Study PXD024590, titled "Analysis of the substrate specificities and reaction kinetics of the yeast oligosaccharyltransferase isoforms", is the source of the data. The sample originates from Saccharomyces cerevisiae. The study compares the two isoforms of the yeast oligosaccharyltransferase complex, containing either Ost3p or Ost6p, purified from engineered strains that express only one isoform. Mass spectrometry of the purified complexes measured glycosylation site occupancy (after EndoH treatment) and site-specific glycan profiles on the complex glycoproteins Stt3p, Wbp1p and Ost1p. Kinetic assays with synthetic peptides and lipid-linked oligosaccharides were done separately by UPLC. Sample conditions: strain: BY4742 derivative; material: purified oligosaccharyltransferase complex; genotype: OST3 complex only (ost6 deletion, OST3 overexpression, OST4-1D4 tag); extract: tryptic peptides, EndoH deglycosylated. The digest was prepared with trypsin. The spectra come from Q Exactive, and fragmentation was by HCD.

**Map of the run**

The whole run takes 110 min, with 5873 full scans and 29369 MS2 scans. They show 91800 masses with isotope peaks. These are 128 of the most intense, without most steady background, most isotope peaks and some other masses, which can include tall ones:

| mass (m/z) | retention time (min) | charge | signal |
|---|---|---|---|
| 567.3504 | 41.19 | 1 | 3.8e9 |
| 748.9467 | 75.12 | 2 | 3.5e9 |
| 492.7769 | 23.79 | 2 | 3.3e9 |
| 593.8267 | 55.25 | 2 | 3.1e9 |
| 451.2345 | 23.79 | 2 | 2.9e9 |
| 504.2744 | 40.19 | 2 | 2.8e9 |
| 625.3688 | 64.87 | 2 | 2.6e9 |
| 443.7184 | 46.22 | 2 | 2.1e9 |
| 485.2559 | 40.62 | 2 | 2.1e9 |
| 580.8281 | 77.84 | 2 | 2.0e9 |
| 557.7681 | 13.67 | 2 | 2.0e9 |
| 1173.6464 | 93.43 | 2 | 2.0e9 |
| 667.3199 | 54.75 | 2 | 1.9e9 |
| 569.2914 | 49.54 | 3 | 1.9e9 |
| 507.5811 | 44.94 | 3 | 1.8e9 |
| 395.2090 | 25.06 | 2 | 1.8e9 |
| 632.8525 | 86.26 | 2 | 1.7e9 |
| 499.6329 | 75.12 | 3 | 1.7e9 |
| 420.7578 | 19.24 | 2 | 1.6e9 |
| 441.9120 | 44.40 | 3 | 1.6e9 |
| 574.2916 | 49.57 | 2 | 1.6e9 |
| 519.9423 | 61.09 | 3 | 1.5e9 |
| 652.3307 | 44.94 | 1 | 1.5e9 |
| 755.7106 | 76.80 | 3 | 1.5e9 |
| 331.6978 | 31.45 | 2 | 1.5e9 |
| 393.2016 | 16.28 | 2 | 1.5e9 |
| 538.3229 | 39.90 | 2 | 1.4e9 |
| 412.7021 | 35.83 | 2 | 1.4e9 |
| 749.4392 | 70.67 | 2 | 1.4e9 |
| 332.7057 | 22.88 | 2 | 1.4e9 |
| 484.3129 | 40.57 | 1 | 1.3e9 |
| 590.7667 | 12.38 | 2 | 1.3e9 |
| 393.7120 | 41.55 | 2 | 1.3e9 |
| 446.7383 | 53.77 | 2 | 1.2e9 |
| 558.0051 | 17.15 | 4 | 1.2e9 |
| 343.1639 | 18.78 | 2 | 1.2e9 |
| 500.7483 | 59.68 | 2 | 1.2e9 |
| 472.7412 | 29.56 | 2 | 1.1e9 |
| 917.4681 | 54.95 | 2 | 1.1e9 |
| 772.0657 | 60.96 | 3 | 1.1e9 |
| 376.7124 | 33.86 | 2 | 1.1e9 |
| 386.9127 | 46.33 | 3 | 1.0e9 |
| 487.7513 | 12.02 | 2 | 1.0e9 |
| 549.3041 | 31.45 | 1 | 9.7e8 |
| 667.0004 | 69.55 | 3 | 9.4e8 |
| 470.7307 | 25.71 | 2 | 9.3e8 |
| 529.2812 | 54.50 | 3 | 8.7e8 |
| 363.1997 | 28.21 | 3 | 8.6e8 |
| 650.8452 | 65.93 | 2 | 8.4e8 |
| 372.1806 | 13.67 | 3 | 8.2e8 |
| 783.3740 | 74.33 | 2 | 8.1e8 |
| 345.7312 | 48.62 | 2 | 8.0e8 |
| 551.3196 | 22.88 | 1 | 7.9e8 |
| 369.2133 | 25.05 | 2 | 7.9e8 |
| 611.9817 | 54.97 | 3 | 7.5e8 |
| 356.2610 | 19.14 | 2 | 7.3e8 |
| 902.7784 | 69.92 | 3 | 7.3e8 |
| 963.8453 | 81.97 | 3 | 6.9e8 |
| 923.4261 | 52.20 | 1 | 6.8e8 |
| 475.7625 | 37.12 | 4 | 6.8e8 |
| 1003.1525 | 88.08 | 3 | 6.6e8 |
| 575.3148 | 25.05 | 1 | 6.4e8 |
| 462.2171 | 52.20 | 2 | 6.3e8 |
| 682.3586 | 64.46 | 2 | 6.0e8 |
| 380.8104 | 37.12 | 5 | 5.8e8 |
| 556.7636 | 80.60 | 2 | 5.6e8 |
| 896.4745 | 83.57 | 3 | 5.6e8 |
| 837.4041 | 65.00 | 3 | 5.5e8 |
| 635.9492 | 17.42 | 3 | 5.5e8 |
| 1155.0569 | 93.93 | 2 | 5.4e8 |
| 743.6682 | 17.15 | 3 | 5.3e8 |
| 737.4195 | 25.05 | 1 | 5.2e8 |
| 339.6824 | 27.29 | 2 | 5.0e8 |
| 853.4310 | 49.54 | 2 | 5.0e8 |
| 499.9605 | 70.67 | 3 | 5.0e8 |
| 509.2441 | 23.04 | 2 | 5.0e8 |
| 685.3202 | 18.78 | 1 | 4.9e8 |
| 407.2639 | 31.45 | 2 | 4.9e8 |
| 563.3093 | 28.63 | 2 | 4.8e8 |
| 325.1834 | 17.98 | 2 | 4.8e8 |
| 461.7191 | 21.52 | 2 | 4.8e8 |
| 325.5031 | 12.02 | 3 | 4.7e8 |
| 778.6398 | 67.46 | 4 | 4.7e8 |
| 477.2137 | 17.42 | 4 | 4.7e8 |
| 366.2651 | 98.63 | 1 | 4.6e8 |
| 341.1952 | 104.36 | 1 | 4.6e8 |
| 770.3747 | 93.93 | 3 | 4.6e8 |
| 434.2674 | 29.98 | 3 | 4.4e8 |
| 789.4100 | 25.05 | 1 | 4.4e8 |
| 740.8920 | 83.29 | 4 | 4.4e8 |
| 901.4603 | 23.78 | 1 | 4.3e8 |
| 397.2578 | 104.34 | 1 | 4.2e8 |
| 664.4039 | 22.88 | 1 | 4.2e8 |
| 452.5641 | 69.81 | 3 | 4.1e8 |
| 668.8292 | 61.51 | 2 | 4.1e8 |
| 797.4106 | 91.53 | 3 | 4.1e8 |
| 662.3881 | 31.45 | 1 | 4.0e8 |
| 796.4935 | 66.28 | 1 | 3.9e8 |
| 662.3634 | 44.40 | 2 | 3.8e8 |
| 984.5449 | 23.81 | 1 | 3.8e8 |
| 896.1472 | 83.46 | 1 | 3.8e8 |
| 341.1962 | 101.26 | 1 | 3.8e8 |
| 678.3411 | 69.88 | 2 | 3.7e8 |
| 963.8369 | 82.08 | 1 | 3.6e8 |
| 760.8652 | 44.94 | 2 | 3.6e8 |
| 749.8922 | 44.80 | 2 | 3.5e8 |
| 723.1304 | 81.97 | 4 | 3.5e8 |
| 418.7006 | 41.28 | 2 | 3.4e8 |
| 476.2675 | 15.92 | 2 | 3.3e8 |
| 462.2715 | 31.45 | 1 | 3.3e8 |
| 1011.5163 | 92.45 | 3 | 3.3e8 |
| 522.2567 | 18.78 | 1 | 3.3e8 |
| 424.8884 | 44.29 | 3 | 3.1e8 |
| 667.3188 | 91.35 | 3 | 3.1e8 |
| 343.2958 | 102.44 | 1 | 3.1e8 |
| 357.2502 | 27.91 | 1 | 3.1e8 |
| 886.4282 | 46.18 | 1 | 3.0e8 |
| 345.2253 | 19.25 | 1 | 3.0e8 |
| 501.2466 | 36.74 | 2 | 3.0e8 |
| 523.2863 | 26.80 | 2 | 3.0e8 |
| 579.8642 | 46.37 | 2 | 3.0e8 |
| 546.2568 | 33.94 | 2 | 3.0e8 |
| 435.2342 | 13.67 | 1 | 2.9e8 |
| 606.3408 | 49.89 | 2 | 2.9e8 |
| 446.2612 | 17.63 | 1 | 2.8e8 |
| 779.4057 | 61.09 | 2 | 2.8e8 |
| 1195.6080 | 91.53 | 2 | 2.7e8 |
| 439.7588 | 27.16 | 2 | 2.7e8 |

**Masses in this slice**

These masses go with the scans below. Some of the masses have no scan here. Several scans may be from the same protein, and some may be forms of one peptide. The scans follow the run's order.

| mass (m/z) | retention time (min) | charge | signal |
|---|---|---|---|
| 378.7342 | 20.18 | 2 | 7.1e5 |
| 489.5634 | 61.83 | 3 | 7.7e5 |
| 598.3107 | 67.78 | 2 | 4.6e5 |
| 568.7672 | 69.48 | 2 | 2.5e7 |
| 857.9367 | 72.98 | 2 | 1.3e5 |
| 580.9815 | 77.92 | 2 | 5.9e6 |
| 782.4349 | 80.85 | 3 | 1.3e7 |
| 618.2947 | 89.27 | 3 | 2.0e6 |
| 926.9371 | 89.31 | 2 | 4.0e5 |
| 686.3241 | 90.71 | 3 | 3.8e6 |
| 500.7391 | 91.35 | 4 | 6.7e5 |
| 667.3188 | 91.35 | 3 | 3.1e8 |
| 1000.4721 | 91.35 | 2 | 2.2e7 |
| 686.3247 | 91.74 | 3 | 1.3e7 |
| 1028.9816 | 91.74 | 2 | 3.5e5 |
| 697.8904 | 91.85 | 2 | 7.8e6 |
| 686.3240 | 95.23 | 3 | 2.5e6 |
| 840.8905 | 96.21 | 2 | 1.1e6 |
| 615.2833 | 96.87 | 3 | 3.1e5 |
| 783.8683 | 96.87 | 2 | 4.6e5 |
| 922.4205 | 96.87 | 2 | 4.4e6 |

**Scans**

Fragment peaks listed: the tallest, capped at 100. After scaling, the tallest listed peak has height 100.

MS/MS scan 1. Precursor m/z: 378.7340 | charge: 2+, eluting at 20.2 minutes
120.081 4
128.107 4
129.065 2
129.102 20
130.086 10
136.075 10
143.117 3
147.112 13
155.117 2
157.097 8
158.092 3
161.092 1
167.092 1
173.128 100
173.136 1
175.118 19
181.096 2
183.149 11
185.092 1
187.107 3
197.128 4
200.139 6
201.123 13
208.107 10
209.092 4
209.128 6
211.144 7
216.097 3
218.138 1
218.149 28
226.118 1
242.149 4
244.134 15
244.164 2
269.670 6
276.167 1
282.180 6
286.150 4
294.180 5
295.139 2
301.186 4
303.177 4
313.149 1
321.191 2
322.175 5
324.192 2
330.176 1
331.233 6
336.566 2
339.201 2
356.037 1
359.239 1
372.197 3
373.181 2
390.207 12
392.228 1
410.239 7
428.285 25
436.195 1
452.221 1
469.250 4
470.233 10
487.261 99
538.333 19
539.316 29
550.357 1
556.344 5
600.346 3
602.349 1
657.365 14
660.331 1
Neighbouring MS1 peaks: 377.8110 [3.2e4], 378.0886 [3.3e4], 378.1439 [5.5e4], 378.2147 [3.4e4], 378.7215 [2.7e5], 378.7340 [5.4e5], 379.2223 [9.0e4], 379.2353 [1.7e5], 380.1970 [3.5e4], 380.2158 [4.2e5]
Match: SLQPIAK
Reliability: very strong, 99%
Protein: Mannosyltransferase KTR6 (KTR6, P54070)
Assignments: 129.10 y(1)-H2O, 130.09 y(1)-NH3, 147.11 y(1), 173.13 a(2), 200.14 y(2)-H2O, 201.12 b(2), 218.15 y(2), 282.18 internal PIA, 301.19 a(3), 331.23 y(3), 339.20 internal LQP, 410.24 internal QPIA, 428.29 y(4), 539.32 b(5), 556.34 y(5)
Likely co-fragmented peptide: VGIPSQR, charge 2, m/z 378.72; its peaks: 157.10 b(2), 175.12 y(1), 303.18 y(2), 390.21 y(3), 487.26 y(4), 600.35 y(5), 657.37 y(6)

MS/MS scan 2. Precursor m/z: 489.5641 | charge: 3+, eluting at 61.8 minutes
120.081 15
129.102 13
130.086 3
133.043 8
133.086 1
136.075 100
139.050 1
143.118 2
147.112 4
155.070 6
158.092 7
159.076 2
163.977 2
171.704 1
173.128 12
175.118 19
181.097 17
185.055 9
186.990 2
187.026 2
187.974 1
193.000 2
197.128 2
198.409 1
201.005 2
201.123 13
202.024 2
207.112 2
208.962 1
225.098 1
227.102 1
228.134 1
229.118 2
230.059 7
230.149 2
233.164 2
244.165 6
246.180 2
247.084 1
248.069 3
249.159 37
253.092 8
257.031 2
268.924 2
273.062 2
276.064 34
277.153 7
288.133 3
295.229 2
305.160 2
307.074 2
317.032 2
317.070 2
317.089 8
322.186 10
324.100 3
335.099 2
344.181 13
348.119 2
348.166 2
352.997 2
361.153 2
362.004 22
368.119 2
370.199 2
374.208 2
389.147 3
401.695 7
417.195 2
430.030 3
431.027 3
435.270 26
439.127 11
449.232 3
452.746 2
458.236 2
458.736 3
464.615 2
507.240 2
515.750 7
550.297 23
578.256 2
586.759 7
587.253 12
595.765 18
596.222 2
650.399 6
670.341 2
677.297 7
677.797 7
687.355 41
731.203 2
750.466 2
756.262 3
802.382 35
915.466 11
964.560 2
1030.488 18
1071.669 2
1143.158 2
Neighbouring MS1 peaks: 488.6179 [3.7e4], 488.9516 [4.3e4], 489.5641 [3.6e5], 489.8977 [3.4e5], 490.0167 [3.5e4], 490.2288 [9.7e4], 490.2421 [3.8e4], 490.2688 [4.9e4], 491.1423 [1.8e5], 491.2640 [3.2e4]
Match: LYC(cam)DIDHDLFR
Reliability: very strong, 99%
Protein: Mannosyltransferase KTR6 (KTR6, P54070)
Assignments: 120.08 imm F, 133.04 imm C(cam), 136.08 imm Y, 158.09 y(1)-NH3, 175.12 y(1), 201.12 internal DI-CO, 225.10 internal DH-CO, 229.12 internal DI, 248.07 internal C(cam)D-CO, 249.16 a(2), 253.09 internal DH, 276.06 internal C(cam)D, 277.15 b(2), 305.16 y(2)-NH3, 322.19 y(2), 324.10 internal YC(cam), 344.18 y(5) 2+, 368.12 internal DHD, 389.15 internal C(cam)DI, 401.70 y(6) 2+, 435.27 y(3), 439.13 internal YC(cam)D, 449.23 y(7)-H2O 2+, 458.24 y(7) 2+, 507.24 y(8)-NH3 2+, 515.75 y(8) 2+, 550.30 y(4), 586.76 y(9)-H2O 2+, 587.25 y(9)-NH3 2+, 595.77 y(9) 2+, 677.30 y(10) 2+, 677.80 y(10) 2+ M+1, 687.36 y(5), 802.38 y(6), 915.47 y(7), 1030.49 y(8)

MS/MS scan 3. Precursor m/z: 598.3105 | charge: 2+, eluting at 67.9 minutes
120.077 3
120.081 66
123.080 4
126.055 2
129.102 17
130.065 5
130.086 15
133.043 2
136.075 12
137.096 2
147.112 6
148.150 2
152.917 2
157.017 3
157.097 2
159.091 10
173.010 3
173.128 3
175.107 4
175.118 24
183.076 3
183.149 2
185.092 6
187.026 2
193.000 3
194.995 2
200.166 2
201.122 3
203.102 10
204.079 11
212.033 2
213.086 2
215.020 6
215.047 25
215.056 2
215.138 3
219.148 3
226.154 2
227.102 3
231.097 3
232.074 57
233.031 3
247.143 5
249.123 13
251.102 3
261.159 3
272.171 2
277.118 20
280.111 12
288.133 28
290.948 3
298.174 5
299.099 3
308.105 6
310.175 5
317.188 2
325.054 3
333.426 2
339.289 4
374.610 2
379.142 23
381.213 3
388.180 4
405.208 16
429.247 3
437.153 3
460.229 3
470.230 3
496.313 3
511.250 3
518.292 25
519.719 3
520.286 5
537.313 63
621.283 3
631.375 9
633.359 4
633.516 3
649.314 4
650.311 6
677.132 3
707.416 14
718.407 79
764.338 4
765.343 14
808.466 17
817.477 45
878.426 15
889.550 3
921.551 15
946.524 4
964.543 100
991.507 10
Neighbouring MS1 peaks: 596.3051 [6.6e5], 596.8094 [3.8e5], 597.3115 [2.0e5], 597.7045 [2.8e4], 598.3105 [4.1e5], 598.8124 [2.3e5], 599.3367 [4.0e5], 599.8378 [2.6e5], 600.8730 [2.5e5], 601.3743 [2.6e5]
Match: AC(cam)FVSLITER
Reliability: very strong, 99%
Protein: Mannosyltransferase KTR6 (KTR6, P54070)
Assignments: 120.08 imm F, 133.04 imm C(cam), 173.13 internal SL-CO, 175.12 y(1), 201.12 internal SL, 203.10 internal TE-CO, 204.08 a(2), 213.09 internal TE-H2O, 215.14 internal IT, 219.15 internal FV-CO, 231.10 internal TE, 232.07 b(2), 247.14 internal FV, 280.11 internal C(cam)F-CO, 308.11 internal C(cam)F, 379.14 b(3), 388.18 y(3)-NH3, 405.21 y(3), 518.29 y(4), 631.38 y(5), 718.41 y(6), 817.48 y(7), 946.52 y(8)-H2O, 964.54 y(8)

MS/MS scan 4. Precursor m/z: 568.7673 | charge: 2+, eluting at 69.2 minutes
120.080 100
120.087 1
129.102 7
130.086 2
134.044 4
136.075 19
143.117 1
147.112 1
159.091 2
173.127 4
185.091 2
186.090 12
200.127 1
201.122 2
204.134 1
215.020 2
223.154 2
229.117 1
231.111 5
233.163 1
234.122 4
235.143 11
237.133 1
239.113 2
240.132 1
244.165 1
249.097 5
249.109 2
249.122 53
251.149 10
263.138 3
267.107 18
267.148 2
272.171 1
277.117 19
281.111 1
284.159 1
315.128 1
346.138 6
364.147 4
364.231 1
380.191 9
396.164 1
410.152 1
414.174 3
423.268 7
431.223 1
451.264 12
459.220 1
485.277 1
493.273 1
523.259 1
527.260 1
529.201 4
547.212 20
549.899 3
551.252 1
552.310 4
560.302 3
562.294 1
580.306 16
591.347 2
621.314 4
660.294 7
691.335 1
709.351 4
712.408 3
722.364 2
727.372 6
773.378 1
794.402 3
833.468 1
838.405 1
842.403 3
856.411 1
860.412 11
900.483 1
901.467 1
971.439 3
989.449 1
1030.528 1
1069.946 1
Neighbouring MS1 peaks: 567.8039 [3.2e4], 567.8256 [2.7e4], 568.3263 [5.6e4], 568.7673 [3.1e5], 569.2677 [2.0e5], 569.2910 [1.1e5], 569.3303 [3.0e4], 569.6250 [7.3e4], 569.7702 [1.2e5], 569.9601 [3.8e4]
Match: FESIIHEFD
Reliability: very strong, 99%
Protein: Dolichyl-diphosphooligosaccharide--protein glycosyltransferase subunit STT3 (STT3, P39007)
Assignments: 120.08 imm F, 134.04 y(1), 173.13 internal SI-CO, 201.12 internal SI, 223.15 internal IH-CO, 239.11 internal HE-CO, 249.10 internal HE-H2O, 249.12 a(2), 251.15 internal IH, 267.11 internal HE, 277.12 b(2), 281.11 y(2), 346.14 b(3)-H2O, 364.15 b(3), 364.23 internal IIH, 380.19 internal IHE, 396.16 internal HEF-H2O, 410.15 y(3), 414.17 internal HEF, 451.26 internal SIIH, 459.22 b(4)-H2O, 493.27 internal IIHE, 527.26 internal IHEF, 529.20 y(4)-H2O, 547.21 y(4), 660.29 y(5), 727.37 b(6), 773.38 y(6), 838.41 b(7)-H2O, 842.40 y(7)-H2O, 856.41 b(7), 860.41 y(7), 971.44 y(8)-H2O, 989.45 y(8)

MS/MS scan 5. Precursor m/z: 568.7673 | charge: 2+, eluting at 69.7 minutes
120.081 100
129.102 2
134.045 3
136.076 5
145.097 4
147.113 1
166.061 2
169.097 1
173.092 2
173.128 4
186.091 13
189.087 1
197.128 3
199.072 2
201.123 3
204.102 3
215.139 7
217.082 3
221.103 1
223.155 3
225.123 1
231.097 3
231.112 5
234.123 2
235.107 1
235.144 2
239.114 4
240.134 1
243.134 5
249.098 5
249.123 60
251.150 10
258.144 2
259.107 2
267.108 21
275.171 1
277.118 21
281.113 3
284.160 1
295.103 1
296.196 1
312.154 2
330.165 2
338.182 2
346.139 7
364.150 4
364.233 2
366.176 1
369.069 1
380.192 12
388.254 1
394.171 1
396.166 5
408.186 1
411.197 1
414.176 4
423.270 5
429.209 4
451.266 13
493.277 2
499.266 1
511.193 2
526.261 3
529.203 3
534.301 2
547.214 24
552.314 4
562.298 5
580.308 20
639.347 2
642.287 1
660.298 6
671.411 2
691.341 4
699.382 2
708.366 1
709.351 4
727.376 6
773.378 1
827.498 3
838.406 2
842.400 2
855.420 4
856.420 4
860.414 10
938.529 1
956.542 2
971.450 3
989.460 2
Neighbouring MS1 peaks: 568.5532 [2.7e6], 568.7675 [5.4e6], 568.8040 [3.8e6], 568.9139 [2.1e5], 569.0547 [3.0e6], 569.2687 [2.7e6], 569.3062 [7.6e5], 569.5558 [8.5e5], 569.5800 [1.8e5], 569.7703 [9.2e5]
Same precursor as scan 4. Shared peaks include that scan's b(7), y(1), y(2), y(4), y(5), y(6), y(7) and y(8).
Match: FESIIHEFD
Reliability: very strong, 99%
Protein: Dolichyl-diphosphooligosaccharide--protein glycosyltransferase subunit STT3 (STT3, P39007)
Assignments: 120.08 imm F, 134.05 y(1), 173.13 internal SI-CO, 189.09 internal ES-CO, 199.07 internal ES-H2O, 201.12 internal SI, 217.08 internal ES, 223.16 internal IH-CO, 239.11 internal HE-CO, 249.10 internal HE-H2O, 249.12 a(2), 251.15 internal IH, 259.11 b(2)-H2O, 267.11 internal HE, 277.12 b(2), 281.11 y(2), 312.15 internal ESI-H2O, 330.17 internal ESI, 346.14 b(3)-H2O, 364.15 b(3), 364.23 internal IIH, 380.19 internal IHE, 396.17 internal HEF-H2O, 414.18 internal HEF, 451.27 internal SIIH, 493.28 internal IIHE, 529.20 y(4)-H2O, 547.21 y(4), 642.29 y(5)-H2O, 660.30 y(5), 699.38 a(6), 727.38 b(6), 773.38 y(6), 838.41 b(7)-H2O, 842.40 y(7)-H2O, 856.42 b(7), 860.41 y(7), 971.45 y(8)-H2O, 989.46 y(8)

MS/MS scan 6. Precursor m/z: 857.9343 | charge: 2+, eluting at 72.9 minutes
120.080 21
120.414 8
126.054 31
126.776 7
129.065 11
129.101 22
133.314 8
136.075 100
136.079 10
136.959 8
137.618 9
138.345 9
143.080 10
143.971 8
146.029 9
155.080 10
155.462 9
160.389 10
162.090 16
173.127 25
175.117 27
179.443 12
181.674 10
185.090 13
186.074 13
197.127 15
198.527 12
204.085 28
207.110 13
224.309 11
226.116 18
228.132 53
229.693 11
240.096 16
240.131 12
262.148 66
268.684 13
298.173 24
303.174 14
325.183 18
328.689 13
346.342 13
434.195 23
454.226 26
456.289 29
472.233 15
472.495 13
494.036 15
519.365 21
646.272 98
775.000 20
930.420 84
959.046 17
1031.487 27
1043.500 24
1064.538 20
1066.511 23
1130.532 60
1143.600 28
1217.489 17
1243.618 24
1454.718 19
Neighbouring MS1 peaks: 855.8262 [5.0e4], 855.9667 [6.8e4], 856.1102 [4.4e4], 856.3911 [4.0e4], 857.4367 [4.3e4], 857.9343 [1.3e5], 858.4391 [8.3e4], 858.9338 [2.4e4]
Match: AAESLISLANVPDGDSR
Reliability: very strong, 99%
Protein: Mannosyltransferase KTR6 (KTR6, P54070)
Assignments: 143.08 b(2), 175.12 y(1), 262.15 y(2), 434.20 y(4), 454.23 b(5)-H2O, 472.23 b(5), 646.27 y(6), 930.42 y(9), 1043.50 y(10), 1130.53 y(11), 1243.62 y(12)

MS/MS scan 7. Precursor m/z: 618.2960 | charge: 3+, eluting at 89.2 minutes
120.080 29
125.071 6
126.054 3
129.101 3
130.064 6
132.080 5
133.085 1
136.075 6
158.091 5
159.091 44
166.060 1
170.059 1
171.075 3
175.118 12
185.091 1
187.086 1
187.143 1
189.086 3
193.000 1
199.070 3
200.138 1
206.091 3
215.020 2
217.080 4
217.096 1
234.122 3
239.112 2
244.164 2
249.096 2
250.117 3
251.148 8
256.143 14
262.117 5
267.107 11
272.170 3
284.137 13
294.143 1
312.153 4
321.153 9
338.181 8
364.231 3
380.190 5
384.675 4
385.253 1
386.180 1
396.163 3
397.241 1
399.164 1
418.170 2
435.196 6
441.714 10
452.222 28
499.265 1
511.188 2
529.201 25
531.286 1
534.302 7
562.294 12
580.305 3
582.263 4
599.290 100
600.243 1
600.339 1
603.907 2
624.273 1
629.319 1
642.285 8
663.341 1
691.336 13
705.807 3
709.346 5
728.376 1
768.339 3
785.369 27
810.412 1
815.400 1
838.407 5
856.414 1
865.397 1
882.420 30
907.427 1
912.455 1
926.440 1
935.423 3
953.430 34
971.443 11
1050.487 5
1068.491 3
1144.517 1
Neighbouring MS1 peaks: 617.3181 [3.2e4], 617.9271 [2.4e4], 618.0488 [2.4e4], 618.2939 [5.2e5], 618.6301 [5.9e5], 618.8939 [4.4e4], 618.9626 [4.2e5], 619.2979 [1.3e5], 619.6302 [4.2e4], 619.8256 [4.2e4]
Match: ESIIHEFDPWFNYR
Reliability: very strong, 99%
Protein: Dolichyl-diphosphooligosaccharide--protein glycosyltransferase subunit STT3 (STT3, P39007)
Assignments: 120.08 imm F, 136.08 imm Y, 158.09 y(1)-NH3, 159.09 imm W, 175.12 y(1), 189.09 a(2), 199.07 b(2)-H2O, 217.08 b(2), 234.12 internal FN-CO, 239.11 internal HE-CO, 249.10 internal HE-H2O, 251.15 internal IH, 256.14 internal PW-CO, 262.12 internal FN, 267.11 internal HE, 284.14 internal PW, 312.15 b(3)-H2O, 321.15 y(2)-NH3, 338.18 y(2), 364.23 internal IIH, 380.19 internal IHE, 384.68 y(5)-NH3 2+, 399.16 internal DPW, 435.20 y(3)-NH3, 441.71 y(6) 2+, 452.22 y(3), 529.20 internal HEFD, 562.29 b(5)-H2O, 580.31 b(5), 582.26 y(4)-NH3, 599.29 y(4), 691.34 b(6)-H2O, 705.81 y(10) 2+, 709.35 b(6), 768.34 y(5)-NH3, 785.37 y(5), 838.41 b(7)-H2O, 856.41 b(7), 865.40 y(6)-NH3, 882.42 y(6), 953.43 b(8)-H2O, 971.44 b(8), 1050.49 b(9)-H2O, 1068.49 b(9), 1144.52 y(8)

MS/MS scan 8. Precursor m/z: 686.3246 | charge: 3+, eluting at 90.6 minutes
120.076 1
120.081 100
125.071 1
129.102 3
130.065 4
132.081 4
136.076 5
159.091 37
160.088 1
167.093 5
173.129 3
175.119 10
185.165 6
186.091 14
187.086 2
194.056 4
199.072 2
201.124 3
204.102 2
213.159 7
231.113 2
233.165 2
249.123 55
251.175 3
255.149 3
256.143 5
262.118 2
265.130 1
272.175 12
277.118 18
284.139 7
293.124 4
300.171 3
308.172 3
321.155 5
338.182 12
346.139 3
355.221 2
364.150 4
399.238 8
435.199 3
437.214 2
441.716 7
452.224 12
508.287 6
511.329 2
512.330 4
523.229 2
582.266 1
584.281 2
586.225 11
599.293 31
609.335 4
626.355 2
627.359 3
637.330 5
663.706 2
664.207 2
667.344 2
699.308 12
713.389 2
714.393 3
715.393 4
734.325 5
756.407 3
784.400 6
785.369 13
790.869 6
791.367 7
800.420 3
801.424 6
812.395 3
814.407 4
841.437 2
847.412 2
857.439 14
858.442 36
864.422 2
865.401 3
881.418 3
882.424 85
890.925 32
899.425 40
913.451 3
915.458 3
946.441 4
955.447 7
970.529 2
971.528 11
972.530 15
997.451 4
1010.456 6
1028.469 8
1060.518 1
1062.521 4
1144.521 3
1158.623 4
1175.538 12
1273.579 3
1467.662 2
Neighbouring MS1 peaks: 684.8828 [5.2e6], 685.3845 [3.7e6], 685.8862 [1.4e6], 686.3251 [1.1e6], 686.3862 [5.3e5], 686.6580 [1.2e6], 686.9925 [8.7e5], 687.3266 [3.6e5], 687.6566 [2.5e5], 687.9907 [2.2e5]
Against scan 7, the neutral mass is about 204.09 Da heavier. The peaks in common include that scan's y(1), y(2), y(3), y(4), y(5), y(6), y(6) 2+ and y(8). Shifted by that mass: scan 7's b(5) to 784.40 (b(6) here), b(7) to 1060.52 (b(8) here), b(8) to 1175.54 (b(9) here).
Match: FESIIH(cam)EFDPWFNYR
Reliability: strong, 90%
Protein: Dolichyl-diphosphooligosaccharide--protein glycosyltransferase subunit STT3 (STT3, P39007)
Assignments: 120.08 imm F, 136.08 imm Y, 159.09 imm W, 173.13 internal SI-CO, 175.12 y(1), 201.12 internal SI, 249.12 a(2), 256.14 internal PW-CO, 262.12 internal FN, 277.12 b(2), 284.14 internal PW, 308.17 internal IH(cam), 321.16 y(2)-NH3, 338.18 y(2), 346.14 b(3)-H2O, 364.15 b(3), 435.20 y(3)-NH3, 437.21 internal IH(cam)E, 441.72 y(6) 2+, 452.22 y(3), 508.29 internal SIIH(cam), 582.27 y(4)-NH3, 584.28 internal IH(cam)EF, 586.23 internal H(cam)EFD, 599.29 y(4), 734.33 y(10) 2+, 756.41 a(6), 784.40 b(6), 785.37 y(5), 790.87 y(11) 2+, 791.37 y(11) 2+ M+1, 847.41 y(12) 2+, 865.40 y(6)-NH3, 882.42 y(6), 890.93 y(13) 2+, 946.44 y(14)-H2O 2+, 955.45 y(14) 2+, 997.45 y(7), 1060.52 b(8), 1144.52 y(8), 1175.54 b(9)

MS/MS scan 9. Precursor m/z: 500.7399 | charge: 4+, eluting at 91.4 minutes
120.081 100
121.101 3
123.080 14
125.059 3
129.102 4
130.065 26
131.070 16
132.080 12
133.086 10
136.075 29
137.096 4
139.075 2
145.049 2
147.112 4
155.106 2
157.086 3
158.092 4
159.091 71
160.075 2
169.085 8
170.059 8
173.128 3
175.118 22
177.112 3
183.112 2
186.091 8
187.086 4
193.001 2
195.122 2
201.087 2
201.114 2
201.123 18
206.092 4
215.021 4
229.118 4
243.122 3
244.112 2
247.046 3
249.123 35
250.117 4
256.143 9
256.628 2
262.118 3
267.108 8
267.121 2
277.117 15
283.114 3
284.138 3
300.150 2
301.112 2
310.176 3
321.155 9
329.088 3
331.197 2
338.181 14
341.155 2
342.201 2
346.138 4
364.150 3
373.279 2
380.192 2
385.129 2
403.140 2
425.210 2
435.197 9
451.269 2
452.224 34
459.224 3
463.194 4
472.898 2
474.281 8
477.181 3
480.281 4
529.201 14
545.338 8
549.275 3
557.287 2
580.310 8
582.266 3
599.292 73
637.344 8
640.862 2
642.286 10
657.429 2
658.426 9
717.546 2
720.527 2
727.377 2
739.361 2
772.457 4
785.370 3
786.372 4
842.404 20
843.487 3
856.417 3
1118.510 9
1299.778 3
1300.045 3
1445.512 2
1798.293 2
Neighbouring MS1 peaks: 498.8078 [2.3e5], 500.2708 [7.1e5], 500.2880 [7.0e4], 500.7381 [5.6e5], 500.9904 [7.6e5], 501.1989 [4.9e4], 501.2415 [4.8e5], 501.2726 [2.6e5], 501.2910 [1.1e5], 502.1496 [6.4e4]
Relative to scan 8, this peptide measures about 57.02 Da lighter. Recurring here: that scan's b(2), b(3), y(1), y(2), y(3), y(4) and y(5). Moved by the same mass: scan 8's b(6) to 727.38, b(9) to 1118.51.
Match: FESIIHEFDPWFNYR
Reliability: very strong, 99%
Protein: Dolichyl-diphosphooligosaccharide--protein glycosyltransferase subunit STT3 (STT3, P39007)
Assignments: 120.08 imm F, 136.08 imm Y, 158.09 y(1)-NH3, 159.09 imm W, 173.13 internal SI-CO, 175.12 y(1), 183.11 internal SI-H2O, 201.12 internal SI, 249.12 a(2), 256.14 internal PW-CO, 262.12 internal FN, 267.11 internal HE, 277.12 b(2), 284.14 internal PW, 300.15 y(4) 2+, 321.16 y(2)-NH3, 338.18 y(2), 346.14 b(3)-H2O, 364.15 b(3), 380.19 internal IHE, 435.20 y(3)-NH3, 452.22 y(3), 459.22 b(4)-H2O, 529.20 internal HEFD, 582.27 y(4)-NH3, 599.29 y(4), 727.38 b(6), 785.37 y(5), 856.42 b(7), 1118.51 b(9)

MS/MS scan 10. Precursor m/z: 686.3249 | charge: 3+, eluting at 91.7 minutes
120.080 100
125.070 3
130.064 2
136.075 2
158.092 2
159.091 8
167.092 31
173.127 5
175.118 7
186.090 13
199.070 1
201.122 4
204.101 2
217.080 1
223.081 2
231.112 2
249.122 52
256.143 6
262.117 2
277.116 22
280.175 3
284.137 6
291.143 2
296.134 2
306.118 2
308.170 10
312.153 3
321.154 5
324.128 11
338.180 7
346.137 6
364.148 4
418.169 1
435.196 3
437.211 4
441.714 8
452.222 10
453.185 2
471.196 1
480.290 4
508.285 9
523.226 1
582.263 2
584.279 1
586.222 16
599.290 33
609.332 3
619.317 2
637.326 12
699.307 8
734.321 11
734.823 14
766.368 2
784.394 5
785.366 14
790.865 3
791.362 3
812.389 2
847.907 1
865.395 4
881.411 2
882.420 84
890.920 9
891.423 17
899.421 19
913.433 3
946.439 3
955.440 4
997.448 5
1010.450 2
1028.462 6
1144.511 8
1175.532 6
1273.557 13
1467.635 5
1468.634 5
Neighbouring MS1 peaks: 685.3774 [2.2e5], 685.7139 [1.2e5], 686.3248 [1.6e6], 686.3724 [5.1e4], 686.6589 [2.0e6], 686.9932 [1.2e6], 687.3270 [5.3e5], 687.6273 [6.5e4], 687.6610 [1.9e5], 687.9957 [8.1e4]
The same precursor as scan 8. Recurring here: scan 8's y(6), y(6) 2+, y(7), y(8), y(10) 2+, y(11) 2+, y(13) 2+ and y(14) 2+.
Match: FESIIH(cam)EFDPWFNYR
Reliability: strong, 90%
Protein: Dolichyl-diphosphooligosaccharide--protein glycosyltransferase subunit STT3 (STT3, P39007)
Assignments: 120.08 imm F, 136.08 imm Y, 158.09 y(1)-NH3, 159.09 imm W, 173.13 internal SI-CO, 175.12 y(1), 199.07 internal ES-H2O, 201.12 internal SI, 217.08 internal ES, 249.12 a(2), 256.14 internal PW-CO, 262.12 internal FN, 277.12 b(2), 280.18 internal IH(cam)-CO, 284.14 internal PW, 296.13 internal H(cam)E-CO, 306.12 internal H(cam)E-H2O, 308.17 internal IH(cam), 321.15 y(2)-NH3, 324.13 internal H(cam)E, 338.18 y(2), 346.14 b(3)-H2O, 364.15 b(3), 435.20 y(3)-NH3, 437.21 internal IH(cam)E, 441.71 y(6) 2+, 452.22 y(3), 453.19 internal H(cam)EF-H2O, 471.20 internal H(cam)EF, 508.29 internal SIIH(cam), 582.26 y(4)-NH3, 584.28 internal IH(cam)EF, 586.22 internal H(cam)EFD, 599.29 y(4), 734.32 y(10) 2+, 734.82 y(10) 2+ M+1, 784.39 b(6), 785.37 y(5), 790.87 y(11) 2+, 791.36 y(11) 2+ M+1, 865.40 y(6)-NH3, 882.42 y(6), 890.92 y(13) 2+, 891.42 y(13) 2+ M+1, 913.43 b(7), 946.44 y(14)-H2O 2+, 955.44 y(14) 2+, 997.45 y(7), 1144.51 y(8), 1175.53 b(9), 1273.56 y(9), 1467.64 y(10), 1468.63 y(10) M+1

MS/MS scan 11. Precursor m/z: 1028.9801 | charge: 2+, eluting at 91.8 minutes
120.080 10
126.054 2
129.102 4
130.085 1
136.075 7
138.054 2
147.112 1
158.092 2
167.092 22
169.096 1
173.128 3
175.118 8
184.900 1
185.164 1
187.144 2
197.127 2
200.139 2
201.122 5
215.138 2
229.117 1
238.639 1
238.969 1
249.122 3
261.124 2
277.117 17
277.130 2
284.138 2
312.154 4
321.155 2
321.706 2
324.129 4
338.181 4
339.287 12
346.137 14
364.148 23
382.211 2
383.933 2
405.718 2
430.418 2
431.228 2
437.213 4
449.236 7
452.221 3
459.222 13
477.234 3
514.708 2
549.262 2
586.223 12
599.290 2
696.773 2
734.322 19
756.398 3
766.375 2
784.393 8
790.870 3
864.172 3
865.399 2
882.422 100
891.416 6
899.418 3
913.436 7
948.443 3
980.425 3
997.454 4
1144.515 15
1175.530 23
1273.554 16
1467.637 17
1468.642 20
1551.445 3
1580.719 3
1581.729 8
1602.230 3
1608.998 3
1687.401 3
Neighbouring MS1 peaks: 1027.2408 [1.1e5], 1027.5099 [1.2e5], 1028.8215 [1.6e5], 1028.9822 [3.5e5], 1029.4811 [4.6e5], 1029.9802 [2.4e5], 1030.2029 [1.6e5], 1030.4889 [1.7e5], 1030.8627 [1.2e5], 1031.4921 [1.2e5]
Same neutral mass as scan 8, in a different charge state. Shared peaks include that scan's y(2), y(3), y(4), y(6), y(7), y(8), y(10) 2+ and y(11) 2+.
Match: FESIIH(cam)EFDPWFNYR
Reliability: strong, 90%
Protein: Dolichyl-diphosphooligosaccharide--protein glycosyltransferase subunit STT3 (STT3, P39007)
Assignments: 120.08 imm F, 136.08 imm Y, 158.09 y(1)-NH3, 173.13 internal SI-CO, 175.12 y(1), 201.12 internal SI, 249.12 a(2), 277.12 b(2), 284.14 internal PW, 321.16 y(2)-NH3, 324.13 internal H(cam)E, 338.18 y(2), 346.14 b(3)-H2O, 364.15 b(3), 437.21 internal IH(cam)E, 449.24 a(4), 452.22 y(3), 459.22 b(4)-H2O, 477.23 b(4), 586.22 internal H(cam)EFD, 599.29 y(4), 734.32 y(10) 2+, 756.40 a(6), 784.39 b(6), 790.87 y(11) 2+, 865.40 y(6)-NH3, 882.42 y(6), 913.44 b(7), 980.43 y(7)-NH3, 997.45 y(7), 1144.52 y(8), 1175.53 b(9), 1273.55 y(9), 1467.64 y(10), 1468.64 y(10) M+1, 1580.72 y(11)

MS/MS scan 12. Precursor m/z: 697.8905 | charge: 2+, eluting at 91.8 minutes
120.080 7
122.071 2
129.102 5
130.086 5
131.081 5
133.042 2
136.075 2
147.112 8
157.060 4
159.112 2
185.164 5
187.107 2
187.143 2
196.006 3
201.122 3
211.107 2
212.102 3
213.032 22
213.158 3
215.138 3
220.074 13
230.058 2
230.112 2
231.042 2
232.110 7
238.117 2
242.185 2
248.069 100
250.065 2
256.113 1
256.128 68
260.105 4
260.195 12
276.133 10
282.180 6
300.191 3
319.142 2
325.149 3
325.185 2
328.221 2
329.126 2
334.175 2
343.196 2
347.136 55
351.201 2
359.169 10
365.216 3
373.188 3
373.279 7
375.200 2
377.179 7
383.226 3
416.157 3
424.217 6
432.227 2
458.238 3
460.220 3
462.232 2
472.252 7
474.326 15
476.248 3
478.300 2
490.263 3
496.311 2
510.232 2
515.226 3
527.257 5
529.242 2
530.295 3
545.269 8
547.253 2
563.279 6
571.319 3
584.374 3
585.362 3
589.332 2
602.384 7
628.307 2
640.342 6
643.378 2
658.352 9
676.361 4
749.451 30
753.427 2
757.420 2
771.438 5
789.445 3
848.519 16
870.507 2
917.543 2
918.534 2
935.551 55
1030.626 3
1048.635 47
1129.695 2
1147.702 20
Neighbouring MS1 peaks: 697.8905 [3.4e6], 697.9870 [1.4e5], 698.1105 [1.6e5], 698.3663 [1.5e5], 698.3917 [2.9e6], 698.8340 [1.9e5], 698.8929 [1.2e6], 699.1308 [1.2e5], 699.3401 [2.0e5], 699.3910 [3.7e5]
Match: SC(cam)VLSVFQTILK
Reliability: very strong, 99%
Protein: Dolichyl-diphosphooligosaccharide--protein glycosyltransferase subunit STT3 (STT3, P39007)
Assignments: 120.08 imm F, 129.10 y(1)-H2O, 130.09 y(1)-NH3, 133.04 imm C(cam), 147.11 y(1), 159.11 internal SV-CO, 185.16 internal VL-CO, 187.11 internal SV, 187.14 internal TI-CO, 201.12 internal LS, 212.10 internal QT-H2O, 213.16 internal VL, 215.14 internal TI, 220.07 a(2), 230.06 b(2)-H2O, 230.11 internal QT, 232.11 internal C(cam)V-CO, 242.19 y(2)-H2O, 248.07 b(2), 260.11 internal C(cam)V, 260.20 y(2), 276.13 internal FQ, 282.18 internal VLS-H2O, 300.19 internal VLS, 319.14 a(3), 325.19 internal QTI-H2O, 328.22 internal TIL, 329.13 b(3)-H2O, 334.18 internal SVF, 343.20 internal QTI, 347.14 b(3), 359.17 internal FQT-H2O, 373.19 internal C(cam)VL, 373.28 y(3), 375.20 internal VFQ, 377.18 internal FQT, 432.23 a(4), 460.22 b(4), 462.23 internal SVFQ, 474.33 y(4), 476.25 internal VFQT, 490.26 internal FQTI, 529.24 b(5)-H2O, 547.25 b(5), 584.37 y(5)-H2O, 585.36 y(5)-NH3, 602.38 y(5), 628.31 b(6)-H2O, 749.45 y(6), 848.52 y(7), 917.54 y(8)-H2O, 935.55 y(8), 1030.63 y(9)-H2O, 1048.64 y(9), 1129.70 y(10)-H2O, 1147.70 y(10)

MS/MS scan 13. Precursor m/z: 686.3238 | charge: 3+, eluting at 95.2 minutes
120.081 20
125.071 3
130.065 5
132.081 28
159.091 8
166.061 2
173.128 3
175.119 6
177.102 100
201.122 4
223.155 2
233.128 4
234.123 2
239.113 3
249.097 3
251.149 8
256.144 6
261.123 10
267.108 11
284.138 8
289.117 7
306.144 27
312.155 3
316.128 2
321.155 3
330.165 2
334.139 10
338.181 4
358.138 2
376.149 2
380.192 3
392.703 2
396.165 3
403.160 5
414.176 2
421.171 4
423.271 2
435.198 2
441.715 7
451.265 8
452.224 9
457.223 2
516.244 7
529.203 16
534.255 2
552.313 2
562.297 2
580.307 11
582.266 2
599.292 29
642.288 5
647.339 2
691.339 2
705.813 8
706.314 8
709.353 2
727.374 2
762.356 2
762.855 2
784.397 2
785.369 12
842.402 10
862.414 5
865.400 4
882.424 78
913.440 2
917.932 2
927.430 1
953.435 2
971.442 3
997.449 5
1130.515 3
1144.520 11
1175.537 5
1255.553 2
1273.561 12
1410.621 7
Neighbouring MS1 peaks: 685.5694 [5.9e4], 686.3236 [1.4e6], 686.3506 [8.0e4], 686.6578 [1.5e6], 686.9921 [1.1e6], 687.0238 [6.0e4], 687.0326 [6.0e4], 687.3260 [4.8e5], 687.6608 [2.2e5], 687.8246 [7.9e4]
Match: FE(cam)SIIHEFDPWFNYR
Reliability: very weak, 35%
Other possibilities: (cam)-FESIIHEFDPWFNYR (very weak, 35%); none of these (very weak, 30%)
Same sequence; the site is what is uncertain.
Protein: Dolichyl-diphosphooligosaccharide--protein glycosyltransferase subunit STT3 (STT3, P39007), if the peptide is right
Assignments for the first candidate: 120.08 imm F, 159.09 imm W, 173.13 internal SI-CO, 175.12 y(1), 201.12 internal SI, 223.16 internal IH-CO, 239.11 internal HE-CO, 249.10 internal HE-H2O, 251.15 internal IH, 256.14 internal PW-CO, 267.11 internal HE, 284.14 internal PW, 306.14 a(2), 316.13 b(2)-H2O, 321.16 y(2)-NH3, 334.14 b(2), 338.18 y(2), 380.19 internal IHE, 392.70 b(6) 2+, 396.17 internal HEF-H2O, 403.16 b(3)-H2O, 414.18 internal HEF, 421.17 b(3), 435.20 y(3)-NH3, 441.72 y(6) 2+, 451.27 internal SIIH, 452.22 y(3), 457.22 b(7) 2+, 516.24 b(4)-H2O, 529.20 internal HEFD, 534.26 b(4), 582.27 y(4)-NH3, 599.29 y(4), 647.34 b(5), 705.81 y(10) 2+, 706.31 y(10) 2+ M+1, 762.36 y(11) 2+, 762.86 y(11) 2+ M+1, 784.40 b(6), 785.37 y(5), 862.41 y(13) 2+, 865.40 y(6)-NH3, 882.42 y(6), 913.44 b(7), 997.45 y(7), 1144.52 y(8), 1175.54 b(9), 1255.55 y(9)-H2O, 1273.56 y(9), 1410.62 y(10)

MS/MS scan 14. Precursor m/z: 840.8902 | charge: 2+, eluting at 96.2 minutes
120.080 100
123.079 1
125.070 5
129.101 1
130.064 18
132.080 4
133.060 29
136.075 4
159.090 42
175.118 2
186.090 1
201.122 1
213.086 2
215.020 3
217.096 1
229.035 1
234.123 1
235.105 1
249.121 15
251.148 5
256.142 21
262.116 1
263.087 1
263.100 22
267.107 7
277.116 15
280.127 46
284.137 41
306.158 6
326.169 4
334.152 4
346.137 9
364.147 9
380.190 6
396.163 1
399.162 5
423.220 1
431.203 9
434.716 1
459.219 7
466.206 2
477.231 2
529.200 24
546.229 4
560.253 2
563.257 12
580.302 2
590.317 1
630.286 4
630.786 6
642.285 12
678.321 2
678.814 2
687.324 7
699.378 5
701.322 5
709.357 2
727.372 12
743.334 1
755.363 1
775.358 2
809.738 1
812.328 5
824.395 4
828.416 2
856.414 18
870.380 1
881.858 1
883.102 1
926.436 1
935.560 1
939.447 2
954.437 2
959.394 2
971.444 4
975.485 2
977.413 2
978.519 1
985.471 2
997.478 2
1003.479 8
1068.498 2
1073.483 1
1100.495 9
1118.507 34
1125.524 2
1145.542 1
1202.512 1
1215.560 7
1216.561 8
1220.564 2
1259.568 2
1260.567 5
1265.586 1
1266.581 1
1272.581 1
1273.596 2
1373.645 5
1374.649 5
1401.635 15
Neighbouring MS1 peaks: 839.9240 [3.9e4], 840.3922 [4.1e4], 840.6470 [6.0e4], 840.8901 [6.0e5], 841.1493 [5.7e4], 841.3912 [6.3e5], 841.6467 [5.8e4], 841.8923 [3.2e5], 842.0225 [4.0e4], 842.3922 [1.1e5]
Compared with scan 9, this peptide measures about 319.16 Da lighter. The peaks in common include that scan's b(2), b(3), b(6), b(7) and b(9). Shifted by that mass: scan 9's y(3) to 133.06 (y(1) here), y(4) to 280.13 (y(2) here), y(5) to 466.21 (y(3) here).
Match: FESIIHEFDPWFN
Reliability: very strong, 99%
Protein: Dolichyl-diphosphooligosaccharide--protein glycosyltransferase subunit STT3 (STT3, P39007)
Assignments: 120.08 imm F, 133.06 y(1), 159.09 imm W, 201.12 internal SI, 213.09 internal DP, 249.12 a(2), 251.15 internal IH, 256.14 internal PW-CO, 262.12 y(2)-H2O, 263.10 y(2)-NH3, 267.11 internal HE, 277.12 b(2), 280.13 y(2), 284.14 internal PW, 306.16 internal WF-CO, 334.15 internal WF, 346.14 b(3)-H2O, 364.15 b(3), 380.19 internal IHE, 399.16 internal DPW, 431.20 internal PWF, 459.22 b(4)-H2O, 466.21 y(3), 477.23 b(4), 529.20 internal HEFD, 546.23 y(8) 2+, 563.26 y(4), 590.32 b(5), 699.38 a(6), 701.32 b(11) 2+, 709.36 b(6)-H2O, 727.37 b(6), 828.42 a(7), 856.41 b(7), 975.49 a(8), 985.47 b(8)-H2O, 1003.48 b(8), 1100.50 b(9)-H2O, 1118.51 b(9), 1215.56 b(10), 1216.56 b(10) M+1, 1373.65 a(11), 1374.65 a(11) M+1, 1401.64 b(11)

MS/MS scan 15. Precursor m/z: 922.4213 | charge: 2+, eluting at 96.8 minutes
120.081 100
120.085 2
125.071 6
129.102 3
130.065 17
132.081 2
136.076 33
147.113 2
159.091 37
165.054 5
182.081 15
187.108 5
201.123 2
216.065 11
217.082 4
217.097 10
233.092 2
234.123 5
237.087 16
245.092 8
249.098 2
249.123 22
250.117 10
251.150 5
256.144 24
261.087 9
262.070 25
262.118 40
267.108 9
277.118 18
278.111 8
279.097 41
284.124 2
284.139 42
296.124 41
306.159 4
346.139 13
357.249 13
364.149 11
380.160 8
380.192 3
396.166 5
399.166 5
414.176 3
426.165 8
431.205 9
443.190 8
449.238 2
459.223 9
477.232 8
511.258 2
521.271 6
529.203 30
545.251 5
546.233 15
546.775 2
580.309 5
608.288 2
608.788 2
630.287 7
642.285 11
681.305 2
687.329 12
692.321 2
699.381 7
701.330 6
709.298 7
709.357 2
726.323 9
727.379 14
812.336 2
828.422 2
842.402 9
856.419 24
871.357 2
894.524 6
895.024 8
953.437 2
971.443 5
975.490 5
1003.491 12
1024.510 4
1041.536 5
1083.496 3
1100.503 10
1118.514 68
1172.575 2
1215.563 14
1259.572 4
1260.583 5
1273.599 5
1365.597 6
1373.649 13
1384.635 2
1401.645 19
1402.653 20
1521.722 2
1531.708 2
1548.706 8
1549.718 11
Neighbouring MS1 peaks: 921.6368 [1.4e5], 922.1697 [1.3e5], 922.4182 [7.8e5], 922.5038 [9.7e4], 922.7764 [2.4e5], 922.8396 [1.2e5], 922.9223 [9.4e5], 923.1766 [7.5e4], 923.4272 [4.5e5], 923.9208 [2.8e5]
Against scan 9, the neutral mass is about 156.10 Da lighter. Recurring here: scan 9's b(2), b(3), b(6), b(7) and b(9). Shifted by that mass: that scan's y(2) to 182.08 (y(1) here), y(3) to 296.12 (y(2) here), y(4) to 443.19 (y(3) here).
Match: FESIIHEFDPWFNY
Reliability: very strong, 99%
Protein: Dolichyl-diphosphooligosaccharide--protein glycosyltransferase subunit STT3 (STT3, P39007)
Assignments: 120.08 imm F, 136.08 imm Y, 159.09 imm W, 182.08 y(1), 201.12 internal SI, 217.08 internal ES, 234.12 internal FN-CO, 249.10 internal HE-H2O, 249.12 a(2), 251.15 internal IH, 256.14 internal PW-CO, 262.12 internal FN, 267.11 internal HE, 277.12 b(2), 278.11 y(2)-H2O, 279.10 y(2)-NH3, 284.14 internal PW, 296.12 y(2), 346.14 b(3)-H2O, 364.15 b(3), 380.19 internal IHE, 396.17 internal HEF-H2O, 399.17 internal DPW, 414.18 internal HEF, 426.17 y(3)-NH3, 431.21 internal PWF, 443.19 y(3), 449.24 a(4), 459.22 b(4)-H2O, 477.23 b(4), 529.20 internal HEFD, 545.25 internal PWFN, 546.23 internal FDPW, 608.29 b(10) 2+, 608.79 b(10) 2+ M+1, 692.32 b(11)-H2O 2+, 699.38 a(6), 701.33 b(11) 2+, 709.30 y(5)-NH3, 709.36 b(6)-H2O, 726.32 y(5), 727.38 b(6), 828.42 a(7), 856.42 b(7), 975.49 a(8), 1003.49 b(8), 1100.50 b(9)-H2O, 1118.51 b(9), 1215.56 b(10), 1373.65 a(11), 1401.65 b(11), 1402.65 b(11) M+1, 1548.71 b(12), 1549.72 y(12)-H2O

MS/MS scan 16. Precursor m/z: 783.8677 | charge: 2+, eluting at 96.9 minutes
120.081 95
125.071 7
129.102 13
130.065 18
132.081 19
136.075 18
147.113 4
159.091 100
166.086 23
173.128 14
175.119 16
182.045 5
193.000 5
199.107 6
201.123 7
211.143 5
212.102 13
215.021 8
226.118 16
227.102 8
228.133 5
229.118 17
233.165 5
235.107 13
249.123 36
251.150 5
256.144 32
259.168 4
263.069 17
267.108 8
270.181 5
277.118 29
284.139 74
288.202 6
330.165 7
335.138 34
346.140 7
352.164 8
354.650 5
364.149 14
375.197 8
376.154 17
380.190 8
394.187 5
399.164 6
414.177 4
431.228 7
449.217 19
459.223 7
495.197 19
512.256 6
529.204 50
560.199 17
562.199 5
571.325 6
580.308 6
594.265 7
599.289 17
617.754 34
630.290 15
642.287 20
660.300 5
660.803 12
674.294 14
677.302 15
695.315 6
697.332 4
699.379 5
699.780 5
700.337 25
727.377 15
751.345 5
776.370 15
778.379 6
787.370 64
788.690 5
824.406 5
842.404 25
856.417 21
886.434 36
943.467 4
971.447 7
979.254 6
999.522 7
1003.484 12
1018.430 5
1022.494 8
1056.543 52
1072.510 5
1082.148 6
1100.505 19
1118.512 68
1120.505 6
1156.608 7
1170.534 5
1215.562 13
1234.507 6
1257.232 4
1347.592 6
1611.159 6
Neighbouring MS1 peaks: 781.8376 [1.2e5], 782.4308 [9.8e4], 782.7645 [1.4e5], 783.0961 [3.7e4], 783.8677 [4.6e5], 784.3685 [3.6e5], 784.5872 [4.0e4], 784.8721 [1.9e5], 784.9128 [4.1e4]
Against scan 14, the neutral mass is about 114.05 Da lighter. Shared peaks include that scan's b(2), b(3), b(6), b(7), b(8), b(9) and b(10). Shifted by that mass: scan 14's y(2) to 166.09 (y(1) here), y(3) to 352.16 (y(2) here), y(4) to 449.22 (y(3) here).
Match: FESIIHEFDPWF
Reliability: very strong, 99%
Protein: Dolichyl-diphosphooligosaccharide--protein glycosyltransferase subunit STT3 (STT3, P39007)
Assignments: 120.08 imm F, 159.09 imm W, 166.09 y(1), 249.12 a(2), 277.12 b(2), 330.17 internal ESI, 346.14 b(3)-H2O, 352.16 y(2), 364.15 b(3), 380.19 internal IHE, 399.16 internal DPW, 414.18 internal HEF, 449.22 y(3), 459.22 b(4)-H2O, 529.20 internal HEFD, 699.38 a(6), 727.38 b(6), 856.42 b(7), 1003.48 b(8), 1100.51 b(9)-H2O, 1118.51 b(9), 1215.56 b(10)

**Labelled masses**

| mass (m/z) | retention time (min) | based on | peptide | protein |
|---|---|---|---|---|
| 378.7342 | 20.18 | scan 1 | SLQPIAK | KTR6 |
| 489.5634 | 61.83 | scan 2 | LYC(cam)DIDHDLFR | KTR6 |
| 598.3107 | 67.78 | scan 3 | AC(cam)FVSLITER | KTR6 |
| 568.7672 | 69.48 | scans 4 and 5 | FESIIHEFD | STT3 |
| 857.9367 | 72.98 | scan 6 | AAESLISLANVPDGDSR | KTR6 |
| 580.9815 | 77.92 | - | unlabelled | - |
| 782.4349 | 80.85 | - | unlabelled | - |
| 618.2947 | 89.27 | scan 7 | ESIIHEFDPWFNYR | STT3 |
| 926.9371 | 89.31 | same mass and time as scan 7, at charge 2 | ESIIHEFDPWFNYR | STT3 |
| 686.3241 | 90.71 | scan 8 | FESIIH(cam)EFDPWFNYR | STT3 |
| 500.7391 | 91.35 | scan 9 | FESIIHEFDPWFNYR | STT3 |
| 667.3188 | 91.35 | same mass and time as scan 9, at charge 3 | FESIIHEFDPWFNYR | STT3 |
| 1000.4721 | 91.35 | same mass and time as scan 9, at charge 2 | FESIIHEFDPWFNYR | STT3 |
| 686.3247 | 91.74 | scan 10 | FESIIH(cam)EFDPWFNYR | STT3 |
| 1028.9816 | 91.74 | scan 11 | FESIIH(cam)EFDPWFNYR | STT3 |
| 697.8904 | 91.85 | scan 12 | SC(cam)VLSVFQTILK | STT3 |
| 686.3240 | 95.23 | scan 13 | FE(cam)SIIHEFDPWFNYR (only a guess) | STT3, if the peptide is right |
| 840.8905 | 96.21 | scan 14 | FESIIHEFDPWFN | STT3 |
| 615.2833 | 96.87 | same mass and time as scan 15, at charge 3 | FESIIHEFDPWFNY | STT3 |
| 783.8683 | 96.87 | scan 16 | FESIIHEFDPWF | STT3 |
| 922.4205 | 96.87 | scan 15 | FESIIHEFDPWFNY | STT3 |

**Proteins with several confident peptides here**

- Scans 1, 2, 3 and 6: 4 peptides of Mannosyltransferase KTR6 (KTR6, P54070). These scans cover residues 47-53, 119-128, 207-223 and 257-267 of its 446 residues.
- Scans 4, 5, 7, 8, 9, 10, 11, 12, 14, 15 and 16: 7 peptides of Dolichyl-diphosphooligosaccharide--protein glycosyltransferase subunit STT3 (STT3, P39007). These scans cover residues 6-17 and 39-53 of its 718 residues. Scan 13 may belong here too.